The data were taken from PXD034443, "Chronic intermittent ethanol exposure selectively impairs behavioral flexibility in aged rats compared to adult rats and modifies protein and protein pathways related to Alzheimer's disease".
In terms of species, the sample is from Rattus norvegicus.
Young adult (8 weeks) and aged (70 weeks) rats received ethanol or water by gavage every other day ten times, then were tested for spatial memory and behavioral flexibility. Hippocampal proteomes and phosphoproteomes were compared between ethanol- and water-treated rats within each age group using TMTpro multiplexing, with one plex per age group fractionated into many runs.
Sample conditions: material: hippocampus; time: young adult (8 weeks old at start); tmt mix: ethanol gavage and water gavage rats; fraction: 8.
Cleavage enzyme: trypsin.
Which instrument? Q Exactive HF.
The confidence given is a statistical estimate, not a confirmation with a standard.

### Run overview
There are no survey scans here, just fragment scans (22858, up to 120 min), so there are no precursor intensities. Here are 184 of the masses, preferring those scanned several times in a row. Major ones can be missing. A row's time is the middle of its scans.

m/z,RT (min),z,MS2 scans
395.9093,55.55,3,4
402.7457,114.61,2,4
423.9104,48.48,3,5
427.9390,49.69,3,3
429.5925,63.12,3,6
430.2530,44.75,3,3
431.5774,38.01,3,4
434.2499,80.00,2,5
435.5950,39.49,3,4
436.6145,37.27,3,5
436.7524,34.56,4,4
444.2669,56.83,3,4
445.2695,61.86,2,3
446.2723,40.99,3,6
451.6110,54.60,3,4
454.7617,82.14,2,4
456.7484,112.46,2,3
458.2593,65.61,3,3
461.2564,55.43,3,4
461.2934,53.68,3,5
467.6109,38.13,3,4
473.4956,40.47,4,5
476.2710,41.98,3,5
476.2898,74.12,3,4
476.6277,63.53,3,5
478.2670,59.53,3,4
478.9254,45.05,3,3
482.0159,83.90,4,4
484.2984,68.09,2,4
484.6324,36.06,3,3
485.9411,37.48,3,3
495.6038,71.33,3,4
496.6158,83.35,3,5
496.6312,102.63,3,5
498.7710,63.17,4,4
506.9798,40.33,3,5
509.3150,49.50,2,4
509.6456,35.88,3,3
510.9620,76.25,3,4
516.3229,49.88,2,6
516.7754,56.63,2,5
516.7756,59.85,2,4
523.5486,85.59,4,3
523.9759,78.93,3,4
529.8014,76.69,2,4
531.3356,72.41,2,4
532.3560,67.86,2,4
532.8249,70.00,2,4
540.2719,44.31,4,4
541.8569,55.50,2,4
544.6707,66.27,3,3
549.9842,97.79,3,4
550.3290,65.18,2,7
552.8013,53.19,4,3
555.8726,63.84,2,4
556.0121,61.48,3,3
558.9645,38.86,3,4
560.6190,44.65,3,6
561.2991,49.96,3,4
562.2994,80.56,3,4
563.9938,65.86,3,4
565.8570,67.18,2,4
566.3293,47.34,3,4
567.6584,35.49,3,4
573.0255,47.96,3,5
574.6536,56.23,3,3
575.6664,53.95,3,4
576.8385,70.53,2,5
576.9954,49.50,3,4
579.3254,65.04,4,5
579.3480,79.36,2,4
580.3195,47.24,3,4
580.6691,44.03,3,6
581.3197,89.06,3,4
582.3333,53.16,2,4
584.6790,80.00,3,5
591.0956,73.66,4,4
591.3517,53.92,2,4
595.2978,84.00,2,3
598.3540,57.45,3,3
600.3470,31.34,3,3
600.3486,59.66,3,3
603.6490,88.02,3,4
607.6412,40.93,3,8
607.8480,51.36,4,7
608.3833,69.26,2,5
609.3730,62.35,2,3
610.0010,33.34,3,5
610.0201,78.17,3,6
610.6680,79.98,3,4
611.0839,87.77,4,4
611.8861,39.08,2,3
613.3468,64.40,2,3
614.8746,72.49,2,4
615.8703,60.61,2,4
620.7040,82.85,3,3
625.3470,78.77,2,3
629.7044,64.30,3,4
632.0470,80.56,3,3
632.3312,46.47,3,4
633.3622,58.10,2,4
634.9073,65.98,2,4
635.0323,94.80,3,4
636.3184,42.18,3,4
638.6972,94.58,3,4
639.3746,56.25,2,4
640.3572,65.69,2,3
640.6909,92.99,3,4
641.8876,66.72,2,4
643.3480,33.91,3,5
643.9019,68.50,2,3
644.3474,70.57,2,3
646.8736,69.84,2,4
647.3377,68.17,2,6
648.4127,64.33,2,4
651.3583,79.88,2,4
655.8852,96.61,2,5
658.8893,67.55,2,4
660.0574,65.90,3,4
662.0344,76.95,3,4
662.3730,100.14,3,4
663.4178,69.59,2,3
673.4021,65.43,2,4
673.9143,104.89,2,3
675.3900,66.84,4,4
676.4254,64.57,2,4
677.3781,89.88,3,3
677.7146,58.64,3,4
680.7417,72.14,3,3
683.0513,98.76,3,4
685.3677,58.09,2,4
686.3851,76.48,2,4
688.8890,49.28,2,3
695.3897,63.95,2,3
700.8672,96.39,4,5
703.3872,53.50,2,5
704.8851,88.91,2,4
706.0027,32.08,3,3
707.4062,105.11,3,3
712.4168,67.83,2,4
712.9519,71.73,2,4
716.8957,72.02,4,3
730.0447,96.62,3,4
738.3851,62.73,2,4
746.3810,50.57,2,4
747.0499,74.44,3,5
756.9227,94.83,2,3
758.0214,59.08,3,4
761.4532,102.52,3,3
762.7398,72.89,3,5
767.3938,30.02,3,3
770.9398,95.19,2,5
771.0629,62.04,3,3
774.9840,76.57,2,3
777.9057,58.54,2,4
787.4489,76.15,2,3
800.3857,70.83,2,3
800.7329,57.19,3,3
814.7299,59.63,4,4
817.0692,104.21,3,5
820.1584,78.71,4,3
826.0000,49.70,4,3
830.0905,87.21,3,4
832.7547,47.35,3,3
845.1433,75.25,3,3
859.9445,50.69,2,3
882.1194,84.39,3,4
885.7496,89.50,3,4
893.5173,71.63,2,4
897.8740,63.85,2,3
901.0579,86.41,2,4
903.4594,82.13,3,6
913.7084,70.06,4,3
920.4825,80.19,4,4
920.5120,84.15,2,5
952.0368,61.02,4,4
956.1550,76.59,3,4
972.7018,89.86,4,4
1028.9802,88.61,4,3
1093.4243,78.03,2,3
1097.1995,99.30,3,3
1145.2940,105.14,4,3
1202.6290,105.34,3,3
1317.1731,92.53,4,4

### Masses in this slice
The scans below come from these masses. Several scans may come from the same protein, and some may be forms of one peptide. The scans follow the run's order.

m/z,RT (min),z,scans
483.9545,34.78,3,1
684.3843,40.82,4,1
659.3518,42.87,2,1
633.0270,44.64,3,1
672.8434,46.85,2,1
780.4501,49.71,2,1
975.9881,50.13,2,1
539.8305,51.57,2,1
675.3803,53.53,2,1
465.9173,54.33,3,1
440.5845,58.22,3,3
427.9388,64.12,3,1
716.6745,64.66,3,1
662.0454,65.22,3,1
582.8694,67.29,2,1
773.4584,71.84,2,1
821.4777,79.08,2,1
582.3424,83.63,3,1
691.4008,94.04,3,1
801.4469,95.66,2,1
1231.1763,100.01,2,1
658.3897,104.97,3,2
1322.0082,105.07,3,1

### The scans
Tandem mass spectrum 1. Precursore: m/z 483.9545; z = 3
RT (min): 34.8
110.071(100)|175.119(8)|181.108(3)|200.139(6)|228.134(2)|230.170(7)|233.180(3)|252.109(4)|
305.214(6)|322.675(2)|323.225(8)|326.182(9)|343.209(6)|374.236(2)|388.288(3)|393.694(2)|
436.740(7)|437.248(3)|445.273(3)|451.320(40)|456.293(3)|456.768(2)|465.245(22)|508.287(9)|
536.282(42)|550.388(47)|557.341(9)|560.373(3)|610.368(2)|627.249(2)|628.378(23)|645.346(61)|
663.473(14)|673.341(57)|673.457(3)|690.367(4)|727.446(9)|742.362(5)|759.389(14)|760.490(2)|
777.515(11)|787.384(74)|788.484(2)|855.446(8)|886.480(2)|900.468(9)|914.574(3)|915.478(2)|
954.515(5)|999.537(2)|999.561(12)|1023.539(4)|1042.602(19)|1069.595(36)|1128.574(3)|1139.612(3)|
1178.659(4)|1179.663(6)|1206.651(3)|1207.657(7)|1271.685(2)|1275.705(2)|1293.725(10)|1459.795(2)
Marked peaks: 451.320 (y1 +K(+304.21)); 550.388 (y2 +V); 663.473 (y3 +I); 777.515 (y4 +N); 914.574 (y5 +H); 465.245 (b1 +(+304.21)-C(+57.02)); 536.282 (b2 +A); 673.341 (b3 +H); 787.384 (b4 +N); 900.468 (b5 +I); 999.537 (b6 +V); 760.490 (y4-NH3); 437.248 (a1); 508.287 (a2); 645.346 (a3); 759.389 (a4); 200.139 (NI-CO internal); 228.134 (NI internal); 252.109 (HN internal); 110.071 (H immonium); 305.214 (intact tag)
Candidates, best first:
#1 (+304.21)-C(+57.02)AHNIVK(+304.21) (very high)
From: WD repeat and FYVE domain-containing protein 3 (Wdfy3, A0A8I6A7K7)

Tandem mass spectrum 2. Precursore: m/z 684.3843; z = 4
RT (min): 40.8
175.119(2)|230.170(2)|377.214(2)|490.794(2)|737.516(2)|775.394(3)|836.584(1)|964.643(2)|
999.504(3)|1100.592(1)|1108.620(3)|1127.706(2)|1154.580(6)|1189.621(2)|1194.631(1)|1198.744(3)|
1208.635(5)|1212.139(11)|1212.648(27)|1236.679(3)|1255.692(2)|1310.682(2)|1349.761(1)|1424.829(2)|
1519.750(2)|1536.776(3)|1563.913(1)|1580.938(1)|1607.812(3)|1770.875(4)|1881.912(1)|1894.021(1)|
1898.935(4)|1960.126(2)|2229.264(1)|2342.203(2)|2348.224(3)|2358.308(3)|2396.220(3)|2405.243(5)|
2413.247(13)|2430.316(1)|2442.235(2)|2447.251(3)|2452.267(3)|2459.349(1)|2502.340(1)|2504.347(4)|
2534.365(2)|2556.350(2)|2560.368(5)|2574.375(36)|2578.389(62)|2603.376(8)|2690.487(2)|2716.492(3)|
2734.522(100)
Marked peaks: 175.119 (y1 +R); 377.214 (y3 +TT); 775.394 (y7); 1154.580 (y11); 1310.682 (y12 +R); 1536.776 (y14 +PE); 1607.812 (y15 +A); 1770.875 (y16 +Y); 1898.935 (y17 +Q); 999.504 (y18++ +V); 737.516 (b1 +(+304.21)-K(+304.21)); 836.584 (b2 +V); 964.643 (b3 +Q); 1127.706 (b4 +Y); 1198.744 (b5 +A); 1424.829 (b7 +PE); 1580.938 (b8 +R); 1960.126 (b12); 2229.264 (b15 +PTA); 2358.308 (b16 +E); 2459.349 (b17 +T); 1519.750 (y14-NH3); 1881.912 (y17-NH3); 1563.913 (b8-NH3); 2734.522 (p)
Candidates, best first:
#1 (+304.21)-K(+304.21)VQYAPERPGPQPTAETTR (very high)
From: Beta-arrestin-1 (Arrb1, P29066)

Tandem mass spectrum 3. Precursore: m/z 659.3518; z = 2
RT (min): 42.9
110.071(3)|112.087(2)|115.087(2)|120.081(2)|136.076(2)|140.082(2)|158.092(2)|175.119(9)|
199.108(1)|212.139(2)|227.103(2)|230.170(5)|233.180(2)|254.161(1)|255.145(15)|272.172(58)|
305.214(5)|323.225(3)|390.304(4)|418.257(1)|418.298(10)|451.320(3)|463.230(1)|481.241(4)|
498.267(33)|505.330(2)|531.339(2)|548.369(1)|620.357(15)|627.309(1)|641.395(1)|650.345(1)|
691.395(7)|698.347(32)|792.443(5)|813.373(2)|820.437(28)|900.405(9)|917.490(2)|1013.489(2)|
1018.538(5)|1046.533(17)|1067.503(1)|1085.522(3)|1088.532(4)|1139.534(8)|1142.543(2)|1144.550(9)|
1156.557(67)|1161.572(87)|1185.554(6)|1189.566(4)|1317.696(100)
Marked peaks: 175.119 (y1 +R); 272.172 (y2 +P); 498.267 (y4 +PE); 627.309 (y5 +E); 698.347 (y6 +A); 813.373 (y7 +N(+0.98)); 900.405 (y8 +S); 418.298 (b1 +(+304.21)-I); 505.330 (b2 +S); 620.357 (b3 +N(+0.98)); 691.395 (b4 +A); 820.437 (b5 +E); 917.490 (b6 +P); 1046.533 (b7 +E); 158.092 (y1-NH3); 254.161 (y2-H2O); 255.145 (y2-NH3); 481.241 (y4-NH3); 390.304 (a1); 792.443 (a5); 1018.538 (a7); 650.345 (p-H2O++); 1317.696 (p); 199.108 (EP-CO internal); 227.103 (EP internal); 112.087 (R-NH3 immonium); 305.214 (intact tag)
Candidates, best first:
#1 (+304.21)-ISN(+0.98)AEPEPR (very high)
From: Septin-8 (Septin8, B0BNF1)

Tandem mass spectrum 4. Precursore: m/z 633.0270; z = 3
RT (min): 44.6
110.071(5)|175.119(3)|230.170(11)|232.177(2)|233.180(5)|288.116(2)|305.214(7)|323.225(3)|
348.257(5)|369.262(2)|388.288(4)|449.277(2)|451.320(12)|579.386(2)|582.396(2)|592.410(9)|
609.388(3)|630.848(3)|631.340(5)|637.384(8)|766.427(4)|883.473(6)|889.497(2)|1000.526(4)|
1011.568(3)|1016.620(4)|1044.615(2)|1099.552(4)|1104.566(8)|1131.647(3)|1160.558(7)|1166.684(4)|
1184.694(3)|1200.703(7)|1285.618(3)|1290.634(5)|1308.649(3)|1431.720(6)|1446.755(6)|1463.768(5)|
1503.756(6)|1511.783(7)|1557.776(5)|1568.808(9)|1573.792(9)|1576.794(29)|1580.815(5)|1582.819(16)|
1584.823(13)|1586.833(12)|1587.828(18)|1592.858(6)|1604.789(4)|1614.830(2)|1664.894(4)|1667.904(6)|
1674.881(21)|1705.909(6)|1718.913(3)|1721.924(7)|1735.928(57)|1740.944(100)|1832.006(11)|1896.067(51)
Marked peaks: 451.320 (y1 +K(+304.21)); 637.384 (y3 +GE); 766.427 (y4 +E); 1000.526 (y6 +FS); 1160.558 (y7 +C(+57.02)); 369.262 (b1++ +(+304.21)-K(+304.21)); 449.277 (b2++ +C(+57.02)); 1044.615 (b3 +F); 1131.647 (b4 +S); 630.848 (b5++ +E); 1446.755 (b7 +GE); 1016.620 (a3); 305.214 (intact tag)
Candidates, best first:
#1 (+304.21)-K(+304.21)C(+57.02)FSEGEK(+304.21) (high)
From: Ubiquitin carboxyl-terminal hydrolase 32 (Usp32, A0A8I6A5X2)

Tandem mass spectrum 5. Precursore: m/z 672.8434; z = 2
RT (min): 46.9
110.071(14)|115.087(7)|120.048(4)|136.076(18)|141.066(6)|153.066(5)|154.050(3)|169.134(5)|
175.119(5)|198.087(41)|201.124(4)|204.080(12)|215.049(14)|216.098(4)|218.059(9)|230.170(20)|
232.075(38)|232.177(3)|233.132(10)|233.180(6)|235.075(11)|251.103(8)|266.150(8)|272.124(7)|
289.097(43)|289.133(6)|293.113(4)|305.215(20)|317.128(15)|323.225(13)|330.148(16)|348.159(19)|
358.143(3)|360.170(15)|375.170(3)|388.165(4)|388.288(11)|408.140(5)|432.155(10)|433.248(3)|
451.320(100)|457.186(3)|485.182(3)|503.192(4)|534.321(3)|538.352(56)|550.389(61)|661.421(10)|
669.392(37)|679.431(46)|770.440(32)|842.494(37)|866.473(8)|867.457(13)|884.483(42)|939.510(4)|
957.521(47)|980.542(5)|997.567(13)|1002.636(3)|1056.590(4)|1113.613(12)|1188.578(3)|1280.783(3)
Marked peaks: 451.320 (y1 +K(+304.21)); 550.389 (y2 +V); 679.431 (y3 +E); 842.494 (y4 +Y); 957.521 (y5 +D); 1056.590 (y6 +V); 1113.613 (y7 +G); 232.075 (b2 +AC(+57.02)); 289.097 (b3 +G); 388.165 (b4 +V); 503.192 (b5 +D); 661.421 (y3-H2O); 939.510 (y5-H2O); 485.182 (b5-H2O); 204.080 (a2); 360.170 (a4); 218.059 (C(+57.02)G internal); 272.124 (GVD internal); 293.113 (YE internal); 317.128 (C(+57.02)GV internal); 408.140 (DYE internal); 432.155 (C(+57.02)GVD internal); 136.076 (Y immonium); 305.215 (intact tag)
Candidates, best first:
#1 AC(+57.02)GVDYEVK(+304.21) (very high)
From: Beta-arrestin-1 (Arrb1, P29066)

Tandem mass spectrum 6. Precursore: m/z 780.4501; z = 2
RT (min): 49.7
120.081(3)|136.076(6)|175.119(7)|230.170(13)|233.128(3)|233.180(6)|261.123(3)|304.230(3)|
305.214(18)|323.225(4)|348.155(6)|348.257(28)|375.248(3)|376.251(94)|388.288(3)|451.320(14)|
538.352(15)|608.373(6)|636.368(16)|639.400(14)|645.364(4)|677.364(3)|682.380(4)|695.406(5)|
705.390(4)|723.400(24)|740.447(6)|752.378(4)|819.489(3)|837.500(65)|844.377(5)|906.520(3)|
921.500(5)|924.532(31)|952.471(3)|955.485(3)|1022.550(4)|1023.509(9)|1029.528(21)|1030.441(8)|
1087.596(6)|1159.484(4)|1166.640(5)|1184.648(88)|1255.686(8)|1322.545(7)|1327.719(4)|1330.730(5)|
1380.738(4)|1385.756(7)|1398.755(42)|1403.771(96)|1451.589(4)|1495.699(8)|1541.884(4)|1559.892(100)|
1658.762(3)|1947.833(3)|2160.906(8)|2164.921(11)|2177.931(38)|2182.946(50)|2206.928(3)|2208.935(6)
Marked peaks: 451.320 (y1 +K(+304.21)); 538.352 (y2 +S); 639.400 (y3 +T); 740.447 (y4 +T); 837.500 (y5 +P); 924.532 (y6 +S); 1087.596 (y7 +Y); 1184.648 (y8 +P); 376.251 (b1 +(+304.21)-A); 636.368 (b3 +PY); 723.400 (b4 +S); 921.500 (b6 +PT); 1022.550 (b7 +T); 819.489 (y5-H2O); 906.520 (y6-H2O); 1166.640 (y8-H2O); 705.390 (b4-H2O); 348.257 (a1); 608.373 (a3); 695.406 (a4); 1559.892 (p); 233.128 (PY-CO internal); 261.123 (PY internal); 348.155 (PYS internal); 136.076 (Y immonium); 305.214 (intact tag)
Candidates, best first:
#1 (+304.21)-APYSPTTSK(+304.21) (very high)
From: Deubiquitinating protein VCPIP1 (Vcpip1, Q8CF97)
Probably mixed in: (+304.21)-SGGRPEEYEGEYQC(+57.02)FAR, 3+, precursor 780.36. Ions: 175.119 (y1); 844.377 (y6); 1030.441 (y8); 1159.484 (y9); 1322.545 (y10); 1451.589 (y11); 1495.699 (b11); 1658.762 (b12); 1947.833 (y16)

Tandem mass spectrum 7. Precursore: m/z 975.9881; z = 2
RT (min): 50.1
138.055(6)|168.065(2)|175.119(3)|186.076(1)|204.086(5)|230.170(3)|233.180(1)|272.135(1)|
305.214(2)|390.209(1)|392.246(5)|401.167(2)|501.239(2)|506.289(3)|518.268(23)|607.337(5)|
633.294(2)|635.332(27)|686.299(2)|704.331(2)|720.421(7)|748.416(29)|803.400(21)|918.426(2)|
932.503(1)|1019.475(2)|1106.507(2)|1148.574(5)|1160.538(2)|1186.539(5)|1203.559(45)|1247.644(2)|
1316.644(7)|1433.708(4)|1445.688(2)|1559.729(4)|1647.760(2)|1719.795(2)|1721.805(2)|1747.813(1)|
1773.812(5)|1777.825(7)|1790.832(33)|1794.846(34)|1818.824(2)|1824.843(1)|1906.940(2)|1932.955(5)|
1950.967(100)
Marked peaks: 175.119 (y1 +R); 390.209 (y3 +TN); 518.268 (y4 +Q); 633.294 (y5 +D); 704.331 (y6 +A); 803.400 (y7 +V); 918.426 (y8 +D); 1019.475 (y9 +T); 1106.507 (y10 +S); 1203.559 (y11 +P); 1316.644 (y12 +I); 1445.688 (y13 +E); 1559.729 (y14 +N); 392.246 (b1 +(+304.21)-S); 506.289 (b2 +N); 635.332 (b3 +E); 748.416 (b4 +I); 932.503 (b6 +PS); 1148.574 (b8 +TD); 1247.644 (b9 +V); 1433.708 (b11 +AD); 272.135 (y2-NH3); 501.239 (y4-NH3); 1186.539 (y11-NH3); 607.337 (a3); 720.421 (a4); 1950.967 (p); 401.167 (PSTD internal); 305.214 (intact tag)
Candidates, best first:
#1 (+304.21)-SNEIPSTDVADQTNR (very high)
From: BDNF/NT-3 growth factors receptor (Ntrk2, Q63604)

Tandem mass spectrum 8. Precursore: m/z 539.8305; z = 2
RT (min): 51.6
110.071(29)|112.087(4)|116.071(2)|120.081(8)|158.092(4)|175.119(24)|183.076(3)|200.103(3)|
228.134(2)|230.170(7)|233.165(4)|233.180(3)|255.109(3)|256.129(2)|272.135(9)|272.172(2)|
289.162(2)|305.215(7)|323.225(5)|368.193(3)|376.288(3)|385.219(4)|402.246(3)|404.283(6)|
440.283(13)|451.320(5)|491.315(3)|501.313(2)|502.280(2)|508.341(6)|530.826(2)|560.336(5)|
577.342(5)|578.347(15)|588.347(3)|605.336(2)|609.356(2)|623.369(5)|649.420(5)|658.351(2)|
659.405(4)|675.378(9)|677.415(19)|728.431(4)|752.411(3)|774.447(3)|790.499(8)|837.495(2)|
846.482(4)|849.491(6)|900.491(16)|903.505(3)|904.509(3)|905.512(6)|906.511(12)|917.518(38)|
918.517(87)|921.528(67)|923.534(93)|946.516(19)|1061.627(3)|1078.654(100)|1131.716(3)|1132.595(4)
Marked peaks: 175.119 (y1 +R); 289.162 (y2 +N); 402.246 (y3 +L); 501.313 (y4 +V); 588.347 (y5 +S); 675.378 (y6 +S); 404.283 (b1 +(+304.21)-V); 491.315 (b2 +S); 578.347 (b3 +S); 677.415 (b4 +V); 790.499 (b5 +L); 158.092 (y1-NH3); 272.135 (y2-NH3); 385.219 (y3-NH3); 658.351 (y6-NH3); 560.336 (b3-H2O); 659.405 (b4-H2O); 376.288 (a1); 649.420 (a4); 530.826 (p-H2O++); 1078.654 (p); 112.087 (R-NH3 immonium); 305.215 (intact tag)
Candidates, best first:
#1 (+304.21)-VSSVLNR (very high)
From: Kappa-casein (Csn3, P04468)

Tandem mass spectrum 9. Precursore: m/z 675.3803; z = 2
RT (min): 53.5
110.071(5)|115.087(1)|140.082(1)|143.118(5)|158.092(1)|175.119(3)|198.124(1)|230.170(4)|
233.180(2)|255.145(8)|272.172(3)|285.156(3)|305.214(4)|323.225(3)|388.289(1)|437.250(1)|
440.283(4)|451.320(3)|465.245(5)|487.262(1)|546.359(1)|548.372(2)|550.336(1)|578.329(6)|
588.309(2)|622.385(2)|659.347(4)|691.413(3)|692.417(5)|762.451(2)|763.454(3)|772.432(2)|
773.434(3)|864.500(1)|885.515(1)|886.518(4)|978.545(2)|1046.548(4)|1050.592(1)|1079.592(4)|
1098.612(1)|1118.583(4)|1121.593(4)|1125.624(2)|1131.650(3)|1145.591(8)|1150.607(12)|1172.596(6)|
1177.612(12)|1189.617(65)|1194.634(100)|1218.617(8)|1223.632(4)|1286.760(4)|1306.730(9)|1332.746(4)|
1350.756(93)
Marked peaks: 175.119 (y1 +R); 272.172 (y2 +P); 487.262 (y5 +GGT); 588.309 (y6 +T); 659.347 (y7 +A); 772.432 (y8 +I); 885.515 (y9 +L); 465.245 (b1 +(+304.21)-C(+57.02)); 578.329 (b2 +L); 691.413 (b3 +I); 762.451 (b4 +A); 158.092 (y1-NH3); 255.145 (y2-NH3); 437.250 (a1); 550.336 (a2); 305.214 (intact tag)
Candidates, best first:
#1 (+304.21)-C(+57.02)LIATGGTPR (high)
From: Apoptosis-inducing factor 1, mitochondrial (Aifm1, Q9JM53)

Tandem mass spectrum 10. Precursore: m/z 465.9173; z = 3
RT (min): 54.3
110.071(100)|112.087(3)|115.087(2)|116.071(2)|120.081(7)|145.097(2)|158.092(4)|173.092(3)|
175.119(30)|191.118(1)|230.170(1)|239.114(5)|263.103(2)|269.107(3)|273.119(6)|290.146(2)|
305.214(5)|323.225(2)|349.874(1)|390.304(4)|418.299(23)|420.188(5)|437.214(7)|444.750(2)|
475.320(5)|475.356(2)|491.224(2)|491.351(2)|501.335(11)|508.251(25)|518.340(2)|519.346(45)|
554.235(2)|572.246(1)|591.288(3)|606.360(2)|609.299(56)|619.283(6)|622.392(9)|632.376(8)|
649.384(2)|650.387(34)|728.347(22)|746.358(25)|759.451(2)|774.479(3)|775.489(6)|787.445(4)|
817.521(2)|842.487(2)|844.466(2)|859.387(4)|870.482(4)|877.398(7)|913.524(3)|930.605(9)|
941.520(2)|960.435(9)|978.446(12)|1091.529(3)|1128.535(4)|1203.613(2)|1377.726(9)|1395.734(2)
Marked peaks: 175.119 (y1 +R); 290.146 (y2 +D); 437.214 (y3 +F); 508.251 (y4 +A); 609.299 (y5 +T); 746.358 (y6 +H); 877.398 (y7 +M); 978.446 (y8 +T); 418.299 (b1 +(+304.21)-L); 519.346 (b2 +T); 650.387 (b3 +M); 787.445 (b4 +H); 444.750 (b5++ +T); 158.092 (y1-NH3); 273.119 (y2-NH3); 420.188 (y3-NH3); 491.224 (y4-NH3); 591.288 (y5-H2O); 728.347 (y6-H2O); 859.387 (y7-H2O); 960.435 (y8-H2O); 501.335 (b2-H2O); 632.376 (b3-H2O); 870.482 (b5-H2O); 941.520 (b6-H2O); 1203.613 (b8-H2O); 390.304 (a1); 491.351 (a2); 622.392 (a3); 759.451 (a4); 1395.734 (p); 145.097 (TA-CO internal); 173.092 (TA internal); 239.114 (HT internal); 263.103 (FD internal); 269.107 (MH internal); 110.071 (H immonium); 112.087 (R-NH3 immonium); 120.081 (F immonium); 305.214 (intact tag)
Candidates, best first:
#1 (+304.21)-LTMHTAFDR (very high)
From: WD repeat and FYVE domain-containing protein 3 (Wdfy3, A0A8I6A7K7)

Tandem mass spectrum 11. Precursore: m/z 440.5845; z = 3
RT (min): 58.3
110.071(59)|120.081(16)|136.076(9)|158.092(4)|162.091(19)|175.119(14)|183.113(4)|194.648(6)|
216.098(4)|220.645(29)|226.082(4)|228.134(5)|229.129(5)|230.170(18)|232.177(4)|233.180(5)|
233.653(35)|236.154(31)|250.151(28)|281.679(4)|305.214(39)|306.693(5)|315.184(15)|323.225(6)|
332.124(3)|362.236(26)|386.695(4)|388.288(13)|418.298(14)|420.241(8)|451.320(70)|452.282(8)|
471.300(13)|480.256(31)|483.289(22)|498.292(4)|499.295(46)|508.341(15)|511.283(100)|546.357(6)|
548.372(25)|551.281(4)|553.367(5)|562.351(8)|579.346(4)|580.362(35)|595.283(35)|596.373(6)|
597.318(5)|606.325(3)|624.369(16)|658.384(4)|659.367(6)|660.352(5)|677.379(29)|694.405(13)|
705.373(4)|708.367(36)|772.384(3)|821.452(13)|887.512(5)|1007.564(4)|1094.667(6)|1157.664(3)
Marked peaks: 175.119 (y1 +R); 480.256 (y4 +SFA); 595.283 (y5 +D); 708.367 (y6 +L); 821.452 (y7 +L); 362.236 (b1 +(+304.21)-G); 499.295 (b2 +H); 250.151 (b2++); 306.693 (b3++ +L); 158.092 (y1-NH3); 229.129 (y2-NH3); 471.300 (a2); 110.071 (H immonium); 120.081 (F immonium); 305.214 (intact tag)
Candidates, best first:
#1 (+304.21)-GHLLDSFAR (very high)
From: Xaa-Pro aminopeptidase 1 (Xpnpep1, O54975)

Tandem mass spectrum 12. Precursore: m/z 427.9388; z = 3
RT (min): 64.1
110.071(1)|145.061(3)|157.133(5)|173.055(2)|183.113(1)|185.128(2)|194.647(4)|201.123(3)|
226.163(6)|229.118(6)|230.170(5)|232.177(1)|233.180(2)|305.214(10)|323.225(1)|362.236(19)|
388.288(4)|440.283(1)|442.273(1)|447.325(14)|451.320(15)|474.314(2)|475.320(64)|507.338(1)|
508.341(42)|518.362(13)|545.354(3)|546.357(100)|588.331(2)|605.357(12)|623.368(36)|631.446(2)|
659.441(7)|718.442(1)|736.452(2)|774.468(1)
Marked peaks: 451.320 (y1 +K(+304.21)); 226.163 (y1++); 508.341 (y2 +G); 623.368 (y3 +D); 736.452 (y4 +L); 362.236 (b1 +(+304.21)-G); 475.320 (b2 +L); 546.357 (b3 +A); 659.441 (b4 +L); 774.468 (b5 +D); 605.357 (y3-H2O); 718.442 (y4-H2O); 447.325 (a2); 518.362 (a3); 631.446 (a4); 145.061 (DG-CO internal); 157.133 (LA-CO internal); 173.055 (DG internal); 185.128 (LA internal); 201.123 (LD-CO internal); 229.118 (LD internal); 305.214 (intact tag)
Candidates, best first:
#1 (+304.21)-GLALDGK(+304.21) (moderate)
#2 (+304.21)-GIALDGK(+304.21) (very low)
The I/L forms fit the peaks equally well.
From: Beta-arrestin-1 (Arrb1, P29066) (or a close relative)

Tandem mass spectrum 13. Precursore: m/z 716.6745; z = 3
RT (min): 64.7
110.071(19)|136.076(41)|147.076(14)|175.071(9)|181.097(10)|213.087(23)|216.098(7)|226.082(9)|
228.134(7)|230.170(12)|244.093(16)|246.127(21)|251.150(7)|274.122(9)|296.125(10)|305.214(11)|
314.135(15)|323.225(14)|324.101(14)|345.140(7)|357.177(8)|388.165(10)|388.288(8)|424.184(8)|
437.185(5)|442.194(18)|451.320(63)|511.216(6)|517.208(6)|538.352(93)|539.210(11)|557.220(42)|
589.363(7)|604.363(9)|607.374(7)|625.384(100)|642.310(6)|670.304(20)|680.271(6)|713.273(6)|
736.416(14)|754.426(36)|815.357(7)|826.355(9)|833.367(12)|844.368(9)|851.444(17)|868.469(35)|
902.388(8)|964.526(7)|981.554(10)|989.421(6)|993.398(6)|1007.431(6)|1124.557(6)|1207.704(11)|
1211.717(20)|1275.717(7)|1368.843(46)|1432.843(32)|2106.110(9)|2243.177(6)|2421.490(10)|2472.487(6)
Marked peaks: 451.320 (y1 +K(+304.21)); 538.352 (y2 +S); 625.384 (y3 +S); 754.426 (y4 +E); 868.469 (y5 +N); 981.554 (y6 +L); 175.071 (b2 +SS); 844.368 (b8); 1007.431 (b9 +Y); 607.374 (y3-H2O); 736.416 (y4-H2O); 851.444 (y5-NH3); 964.526 (y6-NH3); 1124.557 (y7-NH3); 713.273 (b7-H2O); 826.355 (b8-H2O); 989.421 (b9-H2O); 147.076 (a2); 213.087 (PD internal); 216.098 (QD-CO internal); 228.134 (LN internal); 244.093 (QD internal); 246.127 (C(+57.02)L-CO internal); 274.122 (C(+57.02)L internal); 296.125 (PDT-H2O internal); 314.135 (PDT internal); 324.101 (YC(+57.02) internal); 345.140 (DTQ internal); 357.177 (QDL internal); 388.165 (C(+57.02)LN internal); 437.185 (LYC(+57.02) internal); 442.194 (PDTQ internal); 517.208 (C(+57.02)LNE internal); 557.220 (PDTQD internal); 670.304 (PDTQDL internal); 136.076 (Y immonium); 305.214 (intact tag)
Candidates, best first:
#1 SSPDTQDLYC(+57.02)LNESSK(+304.21) (very high)
From: BDNF/NT-3 growth factors receptor (Ntrk2, Q63604)

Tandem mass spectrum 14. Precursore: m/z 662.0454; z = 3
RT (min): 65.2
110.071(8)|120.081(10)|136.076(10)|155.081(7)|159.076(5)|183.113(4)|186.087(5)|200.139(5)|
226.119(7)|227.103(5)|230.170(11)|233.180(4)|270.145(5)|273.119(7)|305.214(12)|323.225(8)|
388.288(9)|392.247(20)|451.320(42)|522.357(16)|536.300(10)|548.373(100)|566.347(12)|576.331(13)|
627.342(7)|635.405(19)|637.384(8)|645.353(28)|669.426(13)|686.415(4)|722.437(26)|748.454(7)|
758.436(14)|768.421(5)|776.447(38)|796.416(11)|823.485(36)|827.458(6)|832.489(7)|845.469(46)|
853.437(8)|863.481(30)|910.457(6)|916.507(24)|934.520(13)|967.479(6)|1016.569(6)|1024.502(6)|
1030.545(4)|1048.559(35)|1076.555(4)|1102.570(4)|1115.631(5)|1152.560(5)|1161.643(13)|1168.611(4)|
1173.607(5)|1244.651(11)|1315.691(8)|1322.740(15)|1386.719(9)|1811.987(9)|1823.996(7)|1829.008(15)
Marked peaks: 451.320 (y1 +K(+304.21)); 548.373 (y2 +P); 635.405 (y3 +S); 722.437 (y4 +S); 823.485 (y5 +T); 392.247 (b1 +(+304.21)-S); 576.331 (b3 +PS); 776.447 (b5 +SL); 863.481 (b6 +S); 934.520 (b7 +A); 1048.559 (b8 +N); 1161.643 (b9 +I); 645.353 (b4-H2O); 758.436 (b5-H2O); 845.469 (b6-H2O); 916.507 (b7-H2O); 1030.545 (b8-H2O); 748.454 (a5); 159.076 (SA internal); 186.087 (AN internal); 273.119 (SAN internal); 305.214 (intact tag)
Candidates, best first:
#1 (+304.21)-SPSSLSANITSSPK(+304.21) (very high)
From: Ubiquitin carboxyl-terminal hydrolase 32 (Usp32, A0A8I6A5X2)

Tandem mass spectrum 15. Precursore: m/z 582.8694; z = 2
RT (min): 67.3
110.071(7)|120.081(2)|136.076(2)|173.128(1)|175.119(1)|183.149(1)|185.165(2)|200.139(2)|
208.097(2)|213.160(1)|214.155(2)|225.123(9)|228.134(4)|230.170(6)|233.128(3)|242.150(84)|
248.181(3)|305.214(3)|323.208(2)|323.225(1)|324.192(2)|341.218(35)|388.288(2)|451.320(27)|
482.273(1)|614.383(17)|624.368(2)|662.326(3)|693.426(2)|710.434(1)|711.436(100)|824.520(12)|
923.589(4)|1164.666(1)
Marked peaks: 451.320 (y1 +K(+304.21)); 614.383 (y2 +Y); 711.436 (y3 +P); 824.520 (y4 +L); 923.589 (y5 +V); 242.150 (b2 +IQ); 341.218 (b3 +V); 693.426 (y3-H2O); 225.123 (b2-NH3); 323.208 (b3-H2O); 324.192 (b3-NH3); 214.155 (a2); 185.165 (VL-CO internal); 200.139 (QV-CO internal); 213.160 (VL internal); 228.134 (QV internal); 136.076 (Y immonium); 305.214 (intact tag)
Candidates, best first:
#1 IQVLPYK(+304.21) (very high)
From: Xaa-Pro aminopeptidase 1 (Xpnpep1, O54975)

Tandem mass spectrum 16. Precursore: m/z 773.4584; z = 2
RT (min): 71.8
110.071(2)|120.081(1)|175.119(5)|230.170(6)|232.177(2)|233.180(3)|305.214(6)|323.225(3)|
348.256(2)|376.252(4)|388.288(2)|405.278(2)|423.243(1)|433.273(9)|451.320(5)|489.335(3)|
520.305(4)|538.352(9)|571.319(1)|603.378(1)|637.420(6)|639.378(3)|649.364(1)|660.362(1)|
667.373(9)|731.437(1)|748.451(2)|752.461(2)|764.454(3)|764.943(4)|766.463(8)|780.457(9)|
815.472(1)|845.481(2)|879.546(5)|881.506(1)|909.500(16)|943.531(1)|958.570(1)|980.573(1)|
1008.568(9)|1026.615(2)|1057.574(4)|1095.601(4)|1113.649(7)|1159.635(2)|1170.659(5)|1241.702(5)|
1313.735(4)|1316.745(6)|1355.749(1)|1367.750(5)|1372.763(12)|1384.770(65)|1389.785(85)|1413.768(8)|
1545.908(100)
Marked peaks: 175.119 (y1 +R); 815.472 (y7); 943.531 (y8 +Q); 1057.574 (y9 +N); 1170.659 (y10 +I); 376.252 (b1 +(+304.21)-A); 489.335 (b2 +I); 603.378 (b3 +N); 731.437 (b4 +Q); 845.481 (b5 +N); 958.570 (b6 +L); 1159.635 (b8 +NS); 571.319 (y5-NH3); 348.256 (a1); 764.454 (p-H2O++); 764.943 (p-NH3++); 1545.908 (p); 305.214 (intact tag)
Candidates, best first:
#1 (+304.21)-AINQNLNSVLR (high)
From: Kinase D-interacting substrate of 220 kDa (Kidins220, Q9EQG6)
Probably mixed in: (+304.21)-QSFIEVSK(+304.21), 2+, precursor 773.46. Ions: 451.320 (y1); 520.305 (b2); 538.352 (y2); 637.420 (y3); 667.373 (b3); 766.463 (y4); 780.457 (b4); 879.546 (y5); 909.500 (b5); 1008.568 (b6); 1026.615 (y6); 1095.601 (b7); 1113.649 (y7)

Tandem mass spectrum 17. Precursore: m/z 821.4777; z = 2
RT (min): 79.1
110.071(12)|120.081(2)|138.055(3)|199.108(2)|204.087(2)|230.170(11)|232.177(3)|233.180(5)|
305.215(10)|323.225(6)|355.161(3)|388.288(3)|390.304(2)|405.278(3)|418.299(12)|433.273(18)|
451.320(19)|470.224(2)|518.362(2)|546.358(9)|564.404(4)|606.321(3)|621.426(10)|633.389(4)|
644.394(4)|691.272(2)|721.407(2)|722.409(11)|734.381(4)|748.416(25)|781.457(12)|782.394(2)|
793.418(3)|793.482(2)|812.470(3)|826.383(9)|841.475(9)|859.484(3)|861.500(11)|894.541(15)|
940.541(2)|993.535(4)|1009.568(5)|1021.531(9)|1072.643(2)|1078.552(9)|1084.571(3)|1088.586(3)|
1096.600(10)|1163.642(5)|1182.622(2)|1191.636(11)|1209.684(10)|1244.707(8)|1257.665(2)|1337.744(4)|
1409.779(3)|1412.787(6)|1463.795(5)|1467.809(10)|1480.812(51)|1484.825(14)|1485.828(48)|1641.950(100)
Marked peaks: 451.320 (y1 +K(+304.21)); 564.404 (y2 +L); 621.426 (y3 +G); 781.457 (y4 +C(+57.02)); 894.541 (y5 +L); 1009.568 (y6 +D); 1096.600 (y7 +S); 1209.684 (y8 +L); 433.273 (b1 +(+304.21)-Q); 546.358 (b2 +L); 633.389 (b3 +S); 748.416 (b4 +D); 861.500 (b5 +L); 1021.531 (b6 +C(+57.02)); 1078.552 (b7 +G); 1191.636 (b8 +L); 405.278 (a1); 518.362 (a2); 993.535 (a6); 1163.642 (a8); 812.470 (p-H2O++); 1641.950 (p); 305.215 (intact tag)
Candidates, best first:
#1 (+304.21)-QLSDLC(+57.02)GLK(+304.21) (very high)
From: Ubiquitin carboxyl-terminal hydrolase 32 (Usp32, A0A8I6A5X2)

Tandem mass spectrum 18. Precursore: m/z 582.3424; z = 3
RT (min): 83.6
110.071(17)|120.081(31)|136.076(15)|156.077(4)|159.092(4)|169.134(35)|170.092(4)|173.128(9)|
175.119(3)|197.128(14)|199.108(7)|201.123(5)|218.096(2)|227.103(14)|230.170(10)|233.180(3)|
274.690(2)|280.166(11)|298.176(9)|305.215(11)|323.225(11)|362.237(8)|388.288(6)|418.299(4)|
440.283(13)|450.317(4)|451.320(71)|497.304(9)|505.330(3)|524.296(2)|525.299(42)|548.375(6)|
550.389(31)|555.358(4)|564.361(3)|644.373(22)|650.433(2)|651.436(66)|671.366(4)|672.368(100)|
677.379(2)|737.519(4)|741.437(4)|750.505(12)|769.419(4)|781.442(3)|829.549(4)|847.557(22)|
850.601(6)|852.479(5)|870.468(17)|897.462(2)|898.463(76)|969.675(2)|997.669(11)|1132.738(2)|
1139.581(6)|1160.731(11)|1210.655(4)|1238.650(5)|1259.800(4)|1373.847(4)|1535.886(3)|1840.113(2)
Marked peaks: 451.320 (y1 +K(+304.21)); 550.389 (y2 +V); 651.436 (y3 +T); 750.505 (y4 +V); 847.557 (y5 +P); 362.237 (b1 +(+304.21)-G); 525.299 (b2 +Y); 672.368 (b3 +F); 769.419 (b4 +P); 898.463 (b5 +E); 829.549 (y5-H2O); 497.304 (a2); 644.373 (a3); 870.468 (a5); 169.134 (PV-CO internal); 173.128 (VT-CO internal); 197.128 (PV internal); 199.108 (PE-CO internal); 201.123 (VT internal); 227.103 (PE internal); 280.166 (PVT-H2O internal); 298.176 (PVT internal); 120.081 (F immonium); 136.076 (Y immonium); 305.215 (intact tag)
Candidates, best first:
#1 (+304.21)-GYFPEPVTVK(+304.21) (very high)
From: Ig gamma-2C chain C region (P20762)

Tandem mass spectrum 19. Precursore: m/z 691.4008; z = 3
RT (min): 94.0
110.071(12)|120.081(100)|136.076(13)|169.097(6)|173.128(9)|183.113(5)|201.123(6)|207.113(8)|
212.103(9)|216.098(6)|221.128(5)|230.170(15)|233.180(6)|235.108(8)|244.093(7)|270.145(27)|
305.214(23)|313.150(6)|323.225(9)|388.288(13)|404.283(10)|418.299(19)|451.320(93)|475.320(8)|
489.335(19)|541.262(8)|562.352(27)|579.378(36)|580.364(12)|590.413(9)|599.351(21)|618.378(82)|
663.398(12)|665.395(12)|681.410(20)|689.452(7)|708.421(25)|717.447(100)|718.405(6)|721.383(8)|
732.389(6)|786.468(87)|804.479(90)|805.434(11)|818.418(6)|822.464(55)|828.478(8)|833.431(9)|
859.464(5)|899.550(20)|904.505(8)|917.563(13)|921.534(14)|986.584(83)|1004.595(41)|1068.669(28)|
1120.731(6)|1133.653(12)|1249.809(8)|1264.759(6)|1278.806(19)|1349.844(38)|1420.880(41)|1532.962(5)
Marked peaks: 451.320 (y1 +K(+304.21)); 579.378 (y2 +Q); 708.421 (y3 +E); 822.464 (y4 +N); 921.534 (y5 +V); 418.299 (b1 +(+304.21)-L); 489.335 (b2 +A); 618.378 (b3 +E); 717.447 (b4 +V); 804.479 (b5 +S); 917.563 (b6 +I); 1004.595 (b7 +S); 562.352 (y2-NH3); 805.434 (y4-NH3); 904.505 (y5-NH3); 786.468 (b5-H2O); 899.550 (b6-H2O); 986.584 (b7-H2O); 1133.653 (b8-H2O); 689.452 (a4); 173.128 (SI-CO internal); 183.113 (SI-H2O internal); 201.123 (SI internal); 207.113 (SF-CO internal); 216.098 (NE-CO internal); 235.108 (SF internal); 244.093 (NE internal); 120.081 (F immonium); 305.214 (intact tag)
Candidates, best first:
#1 (+304.21)-LAEVSISFVNEQK(+304.21) (very high)
From: E3 ubiquitin-protein ligase listerin (Ltn1, F1M9Q3)

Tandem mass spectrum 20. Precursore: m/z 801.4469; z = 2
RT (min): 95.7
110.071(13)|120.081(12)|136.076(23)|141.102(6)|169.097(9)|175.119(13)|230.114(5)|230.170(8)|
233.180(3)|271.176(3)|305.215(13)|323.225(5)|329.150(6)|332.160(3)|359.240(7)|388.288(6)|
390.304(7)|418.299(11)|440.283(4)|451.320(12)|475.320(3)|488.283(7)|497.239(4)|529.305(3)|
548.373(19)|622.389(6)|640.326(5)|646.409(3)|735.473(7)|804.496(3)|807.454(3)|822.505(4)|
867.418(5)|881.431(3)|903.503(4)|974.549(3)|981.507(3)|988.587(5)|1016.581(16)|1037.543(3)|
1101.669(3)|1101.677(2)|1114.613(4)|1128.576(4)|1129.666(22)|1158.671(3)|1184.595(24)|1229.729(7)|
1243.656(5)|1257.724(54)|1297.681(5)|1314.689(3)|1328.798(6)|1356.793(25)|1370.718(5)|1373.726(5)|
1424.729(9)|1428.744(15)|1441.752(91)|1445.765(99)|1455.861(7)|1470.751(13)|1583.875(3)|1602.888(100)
Marked peaks: 175.119 (y1 +R); 359.240 (y3 +AL); 488.283 (y4 +E); 867.418 (y7 +SYE); 1184.595 (y10 +GFL); 418.299 (b1 +(+304.21)-I); 475.320 (b2 +G); 622.389 (b3 +F); 735.473 (b4 +L); 822.505 (b5 +S); 1114.613 (b7 +YE); 1243.656 (b8 +E); 1314.689 (b9 +A); 271.176 (y2-NH3); 804.496 (b5-H2O); 390.304 (a1); 120.081 (F immonium); 136.076 (Y immonium); 305.215 (intact tag)
Candidates, best first:
#1 (+304.21)-IGFLSYEEALR (very high)
From: Ubiquitin carboxyl-terminal hydrolase 32 (Usp32, A0A8I6A5X2)

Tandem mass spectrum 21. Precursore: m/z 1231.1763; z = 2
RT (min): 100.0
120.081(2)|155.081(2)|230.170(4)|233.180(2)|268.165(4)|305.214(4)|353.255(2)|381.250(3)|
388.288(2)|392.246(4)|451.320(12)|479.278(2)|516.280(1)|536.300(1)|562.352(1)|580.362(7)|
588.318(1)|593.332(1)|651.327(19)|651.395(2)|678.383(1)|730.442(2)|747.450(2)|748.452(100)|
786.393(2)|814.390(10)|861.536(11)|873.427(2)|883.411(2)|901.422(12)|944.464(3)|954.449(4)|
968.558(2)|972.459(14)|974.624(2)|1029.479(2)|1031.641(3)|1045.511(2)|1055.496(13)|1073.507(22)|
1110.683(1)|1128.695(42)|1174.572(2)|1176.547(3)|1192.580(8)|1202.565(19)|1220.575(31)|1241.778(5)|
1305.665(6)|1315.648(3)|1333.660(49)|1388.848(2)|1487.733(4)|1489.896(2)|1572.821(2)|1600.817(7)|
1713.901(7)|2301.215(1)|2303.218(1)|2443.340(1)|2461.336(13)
Marked peaks: 451.320 (y1 +K(+304.21)); 580.362 (y2 +E); 651.395 (y3 +A); 748.452 (y4 +P); 861.536 (y5 +I); 974.624 (y6 +L); 1031.641 (y7 +G); 1128.695 (y8 +P); 1241.778 (y9 +L); 1388.848 (y10 +F); 1489.896 (y11 +T); 392.246 (b1 +(+304.21)-S); 479.278 (b2 +S); 536.300 (b3 +G); 651.327 (b4 +D); 814.390 (b5 +Y); 901.422 (b6 +S); 972.459 (b7 +A); 1073.507 (b8 +T); 1220.575 (b9 +F); 1333.660 (b10 +L); 1487.733 (b12 +PG); 1600.817 (b13 +L); 1713.901 (b14 +I); 562.352 (y2-H2O); 730.442 (y4-H2O); 1110.683 (y8-H2O); 883.411 (b6-H2O); 954.449 (b7-H2O); 1055.496 (b8-H2O); 1202.565 (b9-H2O); 1315.648 (b10-H2O); 786.393 (a5); 873.427 (a6); 944.464 (a7); 1045.511 (a8); 1192.580 (a9); 1305.665 (a10); 1572.821 (a13); 2461.336 (p); 155.081 (PG internal); 268.165 (LPG internal); 381.250 (LPGL internal); 120.081 (F immonium); 305.214 (intact tag)
Candidates, best first:
#1 (+304.21)-SSGDYSATFLPGLIPAEK(+304.21) (very high)
From: Deubiquitinating protein VCPIP1 (Vcpip1, Q8CF97)

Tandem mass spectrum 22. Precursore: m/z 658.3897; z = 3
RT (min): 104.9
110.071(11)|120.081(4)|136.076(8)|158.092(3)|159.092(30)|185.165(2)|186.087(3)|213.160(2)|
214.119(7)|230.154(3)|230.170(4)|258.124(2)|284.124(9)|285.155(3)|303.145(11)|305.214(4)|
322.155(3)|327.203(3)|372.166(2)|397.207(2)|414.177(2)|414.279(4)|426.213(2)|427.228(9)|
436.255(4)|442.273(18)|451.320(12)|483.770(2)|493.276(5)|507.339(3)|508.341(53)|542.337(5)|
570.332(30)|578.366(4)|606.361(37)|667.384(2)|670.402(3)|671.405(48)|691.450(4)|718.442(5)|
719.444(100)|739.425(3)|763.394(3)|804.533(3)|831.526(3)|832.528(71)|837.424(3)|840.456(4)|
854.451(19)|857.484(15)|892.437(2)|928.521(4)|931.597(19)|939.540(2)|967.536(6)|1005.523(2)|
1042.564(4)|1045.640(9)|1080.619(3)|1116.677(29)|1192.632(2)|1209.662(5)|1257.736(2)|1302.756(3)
Marked peaks: 451.320 (y1 +K(+304.21)); 508.341 (y2 +G); 671.405 (y3 +Y); 857.484 (y4 +W); 928.521 (y5 +A); 1042.564 (y6 +N); 436.255 (b1 +(+304.21)-M); 493.276 (b2 +G); 606.361 (b3 +L); 719.444 (b4 +I); 832.528 (b5 +I); 931.597 (b6 +V); 1045.640 (b7 +N); 1116.677 (b8 +A); 1302.756 (b9 +W); 840.456 (y4-NH3); 578.366 (a3); 691.450 (a4); 804.533 (a5); 158.092 (NA-CO internal); 185.165 (IV-CO internal); 186.087 (NA internal); 213.160 (IV internal); 214.119 (VN internal); 258.124 (AW internal); 285.155 (VNA internal); 327.203 (IVN internal); 372.166 (NAW internal); 136.076 (Y immonium); 159.092 (W immonium); 305.214 (intact tag)
Candidates, best first:
#1 (+304.21)-MGLIIVNAWYGK(+304.21) (very high)
From: DnaJ homolog subfamily C member 11 (Dnajc11, A6IUF7)

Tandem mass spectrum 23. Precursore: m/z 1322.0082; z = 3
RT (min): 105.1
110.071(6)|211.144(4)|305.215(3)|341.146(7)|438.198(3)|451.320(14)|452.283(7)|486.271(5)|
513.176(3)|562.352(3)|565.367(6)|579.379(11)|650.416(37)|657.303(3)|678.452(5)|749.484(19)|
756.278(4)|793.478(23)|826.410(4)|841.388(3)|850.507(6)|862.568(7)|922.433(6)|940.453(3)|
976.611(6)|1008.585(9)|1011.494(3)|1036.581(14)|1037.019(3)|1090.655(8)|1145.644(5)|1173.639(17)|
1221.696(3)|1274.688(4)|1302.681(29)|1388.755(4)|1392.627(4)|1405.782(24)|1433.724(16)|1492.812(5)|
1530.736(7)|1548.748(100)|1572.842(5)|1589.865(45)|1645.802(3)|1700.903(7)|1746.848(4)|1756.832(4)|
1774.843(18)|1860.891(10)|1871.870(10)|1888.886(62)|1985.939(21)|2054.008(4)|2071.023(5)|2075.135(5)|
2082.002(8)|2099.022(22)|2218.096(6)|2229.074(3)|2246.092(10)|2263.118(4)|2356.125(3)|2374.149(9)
Marked peaks: 451.320 (y1 +K(+304.21)); 579.379 (y2 +Q); 650.416 (y3 +A); 749.484 (y4 +V); 862.568 (y5 +L); 976.611 (y6 +N); 1090.655 (y7 +N); 1221.696 (y8 +M); 1405.782 (y10 +PS); 1492.812 (y11 +S); 1589.865 (y12 +P); 2075.135 (y16); 452.283 (b1 +(+304.21)-F); 565.367 (b2 +I); 678.452 (b3 +L); 793.478 (b4 +D); 850.507 (b5 +G); 1036.581 (b6 +W); 1173.639 (b7 +H); 1302.681 (b8 +E); 1433.724 (b9 +M); 1548.748 (b10 +D); 1645.802 (b11 +P); 1774.843 (b12 +E); 1888.886 (b13 +N); 1985.939 (b14 +P); 2099.022 (b15 +L); 2246.092 (b16 +F); 2374.149 (b17 +Q); 562.352 (y2-NH3); 1388.755 (y10-NH3); 1572.842 (y12-NH3); 1700.903 (y13-NH3); 1530.736 (b10-H2O); 1871.870 (b13-NH3); 2082.002 (b15-NH3); 2229.074 (b16-NH3); 2356.125 (b17-H2O); 1008.585 (a6); 1145.644 (a7); 1274.688 (a8); 1746.848 (a12); 1860.891 (a13); 2071.023 (a15); 2218.096 (a16); 211.144 (PL internal); 341.146 (PEN internal); 438.198 (PENP internal); 486.271 (PLFQ internal); 513.176 (HEMD internal); 657.303 (PSMNNL internal); 110.071 (H immonium); 305.215 (intact tag)
Candidates, best first:
#1 (+304.21)-FILDGWHEMDPENPLFQPSPSMNNLVAQK(+304.21) as its M+1 isotope (very high)
From: Hydroxyacyl-coenzyme A dehydrogenase, mitochondrial (Hadh, Q9WVK7)

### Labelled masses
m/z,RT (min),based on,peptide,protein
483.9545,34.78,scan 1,(+304.21)-C(+57.02)AHNIVK(+304.21),Wdfy3
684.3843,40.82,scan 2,(+304.21)-K(+304.21)VQYAPERPGPQPTAETTR,Arrb1
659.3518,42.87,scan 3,(+304.21)-ISN(+0.98)AEPEPR,Septin8
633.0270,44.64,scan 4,(+304.21)-K(+304.21)C(+57.02)FSEGEK(+304.21),Usp32
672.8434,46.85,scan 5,AC(+57.02)GVDYEVK(+304.21),Arrb1
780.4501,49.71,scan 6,(+304.21)-APYSPTTSK(+304.21),Vcpip1
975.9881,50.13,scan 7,(+304.21)-SNEIPSTDVADQTNR,Ntrk2
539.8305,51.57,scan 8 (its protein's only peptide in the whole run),(+304.21)-VSSVLNR,Csn3 (rests on one peptide)
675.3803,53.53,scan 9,(+304.21)-C(+57.02)LIATGGTPR,Aifm1
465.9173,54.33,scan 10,(+304.21)-LTMHTAFDR,Wdfy3
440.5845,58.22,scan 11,(+304.21)-GHLLDSFAR,Xpnpep1
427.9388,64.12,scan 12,(+304.21)-GLALDGK(+304.21) (I or L uncertain),Arrb1 (or a close relative)
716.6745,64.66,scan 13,SSPDTQDLYC(+57.02)LNESSK(+304.21),Ntrk2
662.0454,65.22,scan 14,(+304.21)-SPSSLSANITSSPK(+304.21),Usp32
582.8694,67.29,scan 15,IQVLPYK(+304.21),Xpnpep1
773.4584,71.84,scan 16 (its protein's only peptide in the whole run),(+304.21)-AINQNLNSVLR,Kidins220 (rests on one peptide)
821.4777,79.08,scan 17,(+304.21)-QLSDLC(+57.02)GLK(+304.21),Usp32
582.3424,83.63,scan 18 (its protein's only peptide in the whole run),(+304.21)-GYFPEPVTVK(+304.21),Ig gamma-2C chain C region (P20762) (rests on one peptide)
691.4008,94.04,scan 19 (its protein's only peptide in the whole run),(+304.21)-LAEVSISFVNEQK(+304.21),Ltn1 (rests on one peptide)
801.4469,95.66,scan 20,(+304.21)-IGFLSYEEALR,Usp32
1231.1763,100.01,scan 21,(+304.21)-SSGDYSATFLPGLIPAEK(+304.21),Vcpip1
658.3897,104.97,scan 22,(+304.21)-MGLIIVNAWYGK(+304.21),Dnajc11
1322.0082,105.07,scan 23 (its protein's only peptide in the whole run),(+304.21)-FILDGWHEMDPENPLFQPSPSMNNLVAQK(+304.21) as its M+1 isotope,Hadh (rests on one peptide)

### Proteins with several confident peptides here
- Scans 1 and 10: 2 peptides of WD repeat and FYVE domain-containing protein 3 (Wdfy3, A0A8I6A7K7). These scans cover residues 575-581 and 3395-3403 of its 3525 residues.
- Scans 2, 5 and 12: 3 peptides of Beta-arrestin-1 (Arrb1, P29066). These scans cover residues 139-147, 170-188 and 286-292 of its 418 residues. 1 of the peptides could also come from a close relative.
- Scans 4, 14, 17 and 20: 4 peptides of Ubiquitin carboxyl-terminal hydrolase 32 (Usp32, A0A8I6A5X2). These scans cover residues 8-18, 133-140, 978-986 and 1387-1400 of its 1630 residues.
- Scans 6 and 21: 2 peptides of Deubiquitinating protein VCPIP1 (Vcpip1, Q8CF97). These scans cover residues 313-330 and 764-772 of its 1221 residues.
- Scans 7 and 13: 2 peptides of BDNF/NT-3 growth factors receptor (Ntrk2, Q63604). These scans cover residues 167-182 and 413-427 of its 821 residues.
- Scans 11 and 15: 2 peptides of Xaa-Pro aminopeptidase 1 (Xpnpep1, O54975). These scans cover residues 263-269 and 465-473 of its 623 residues.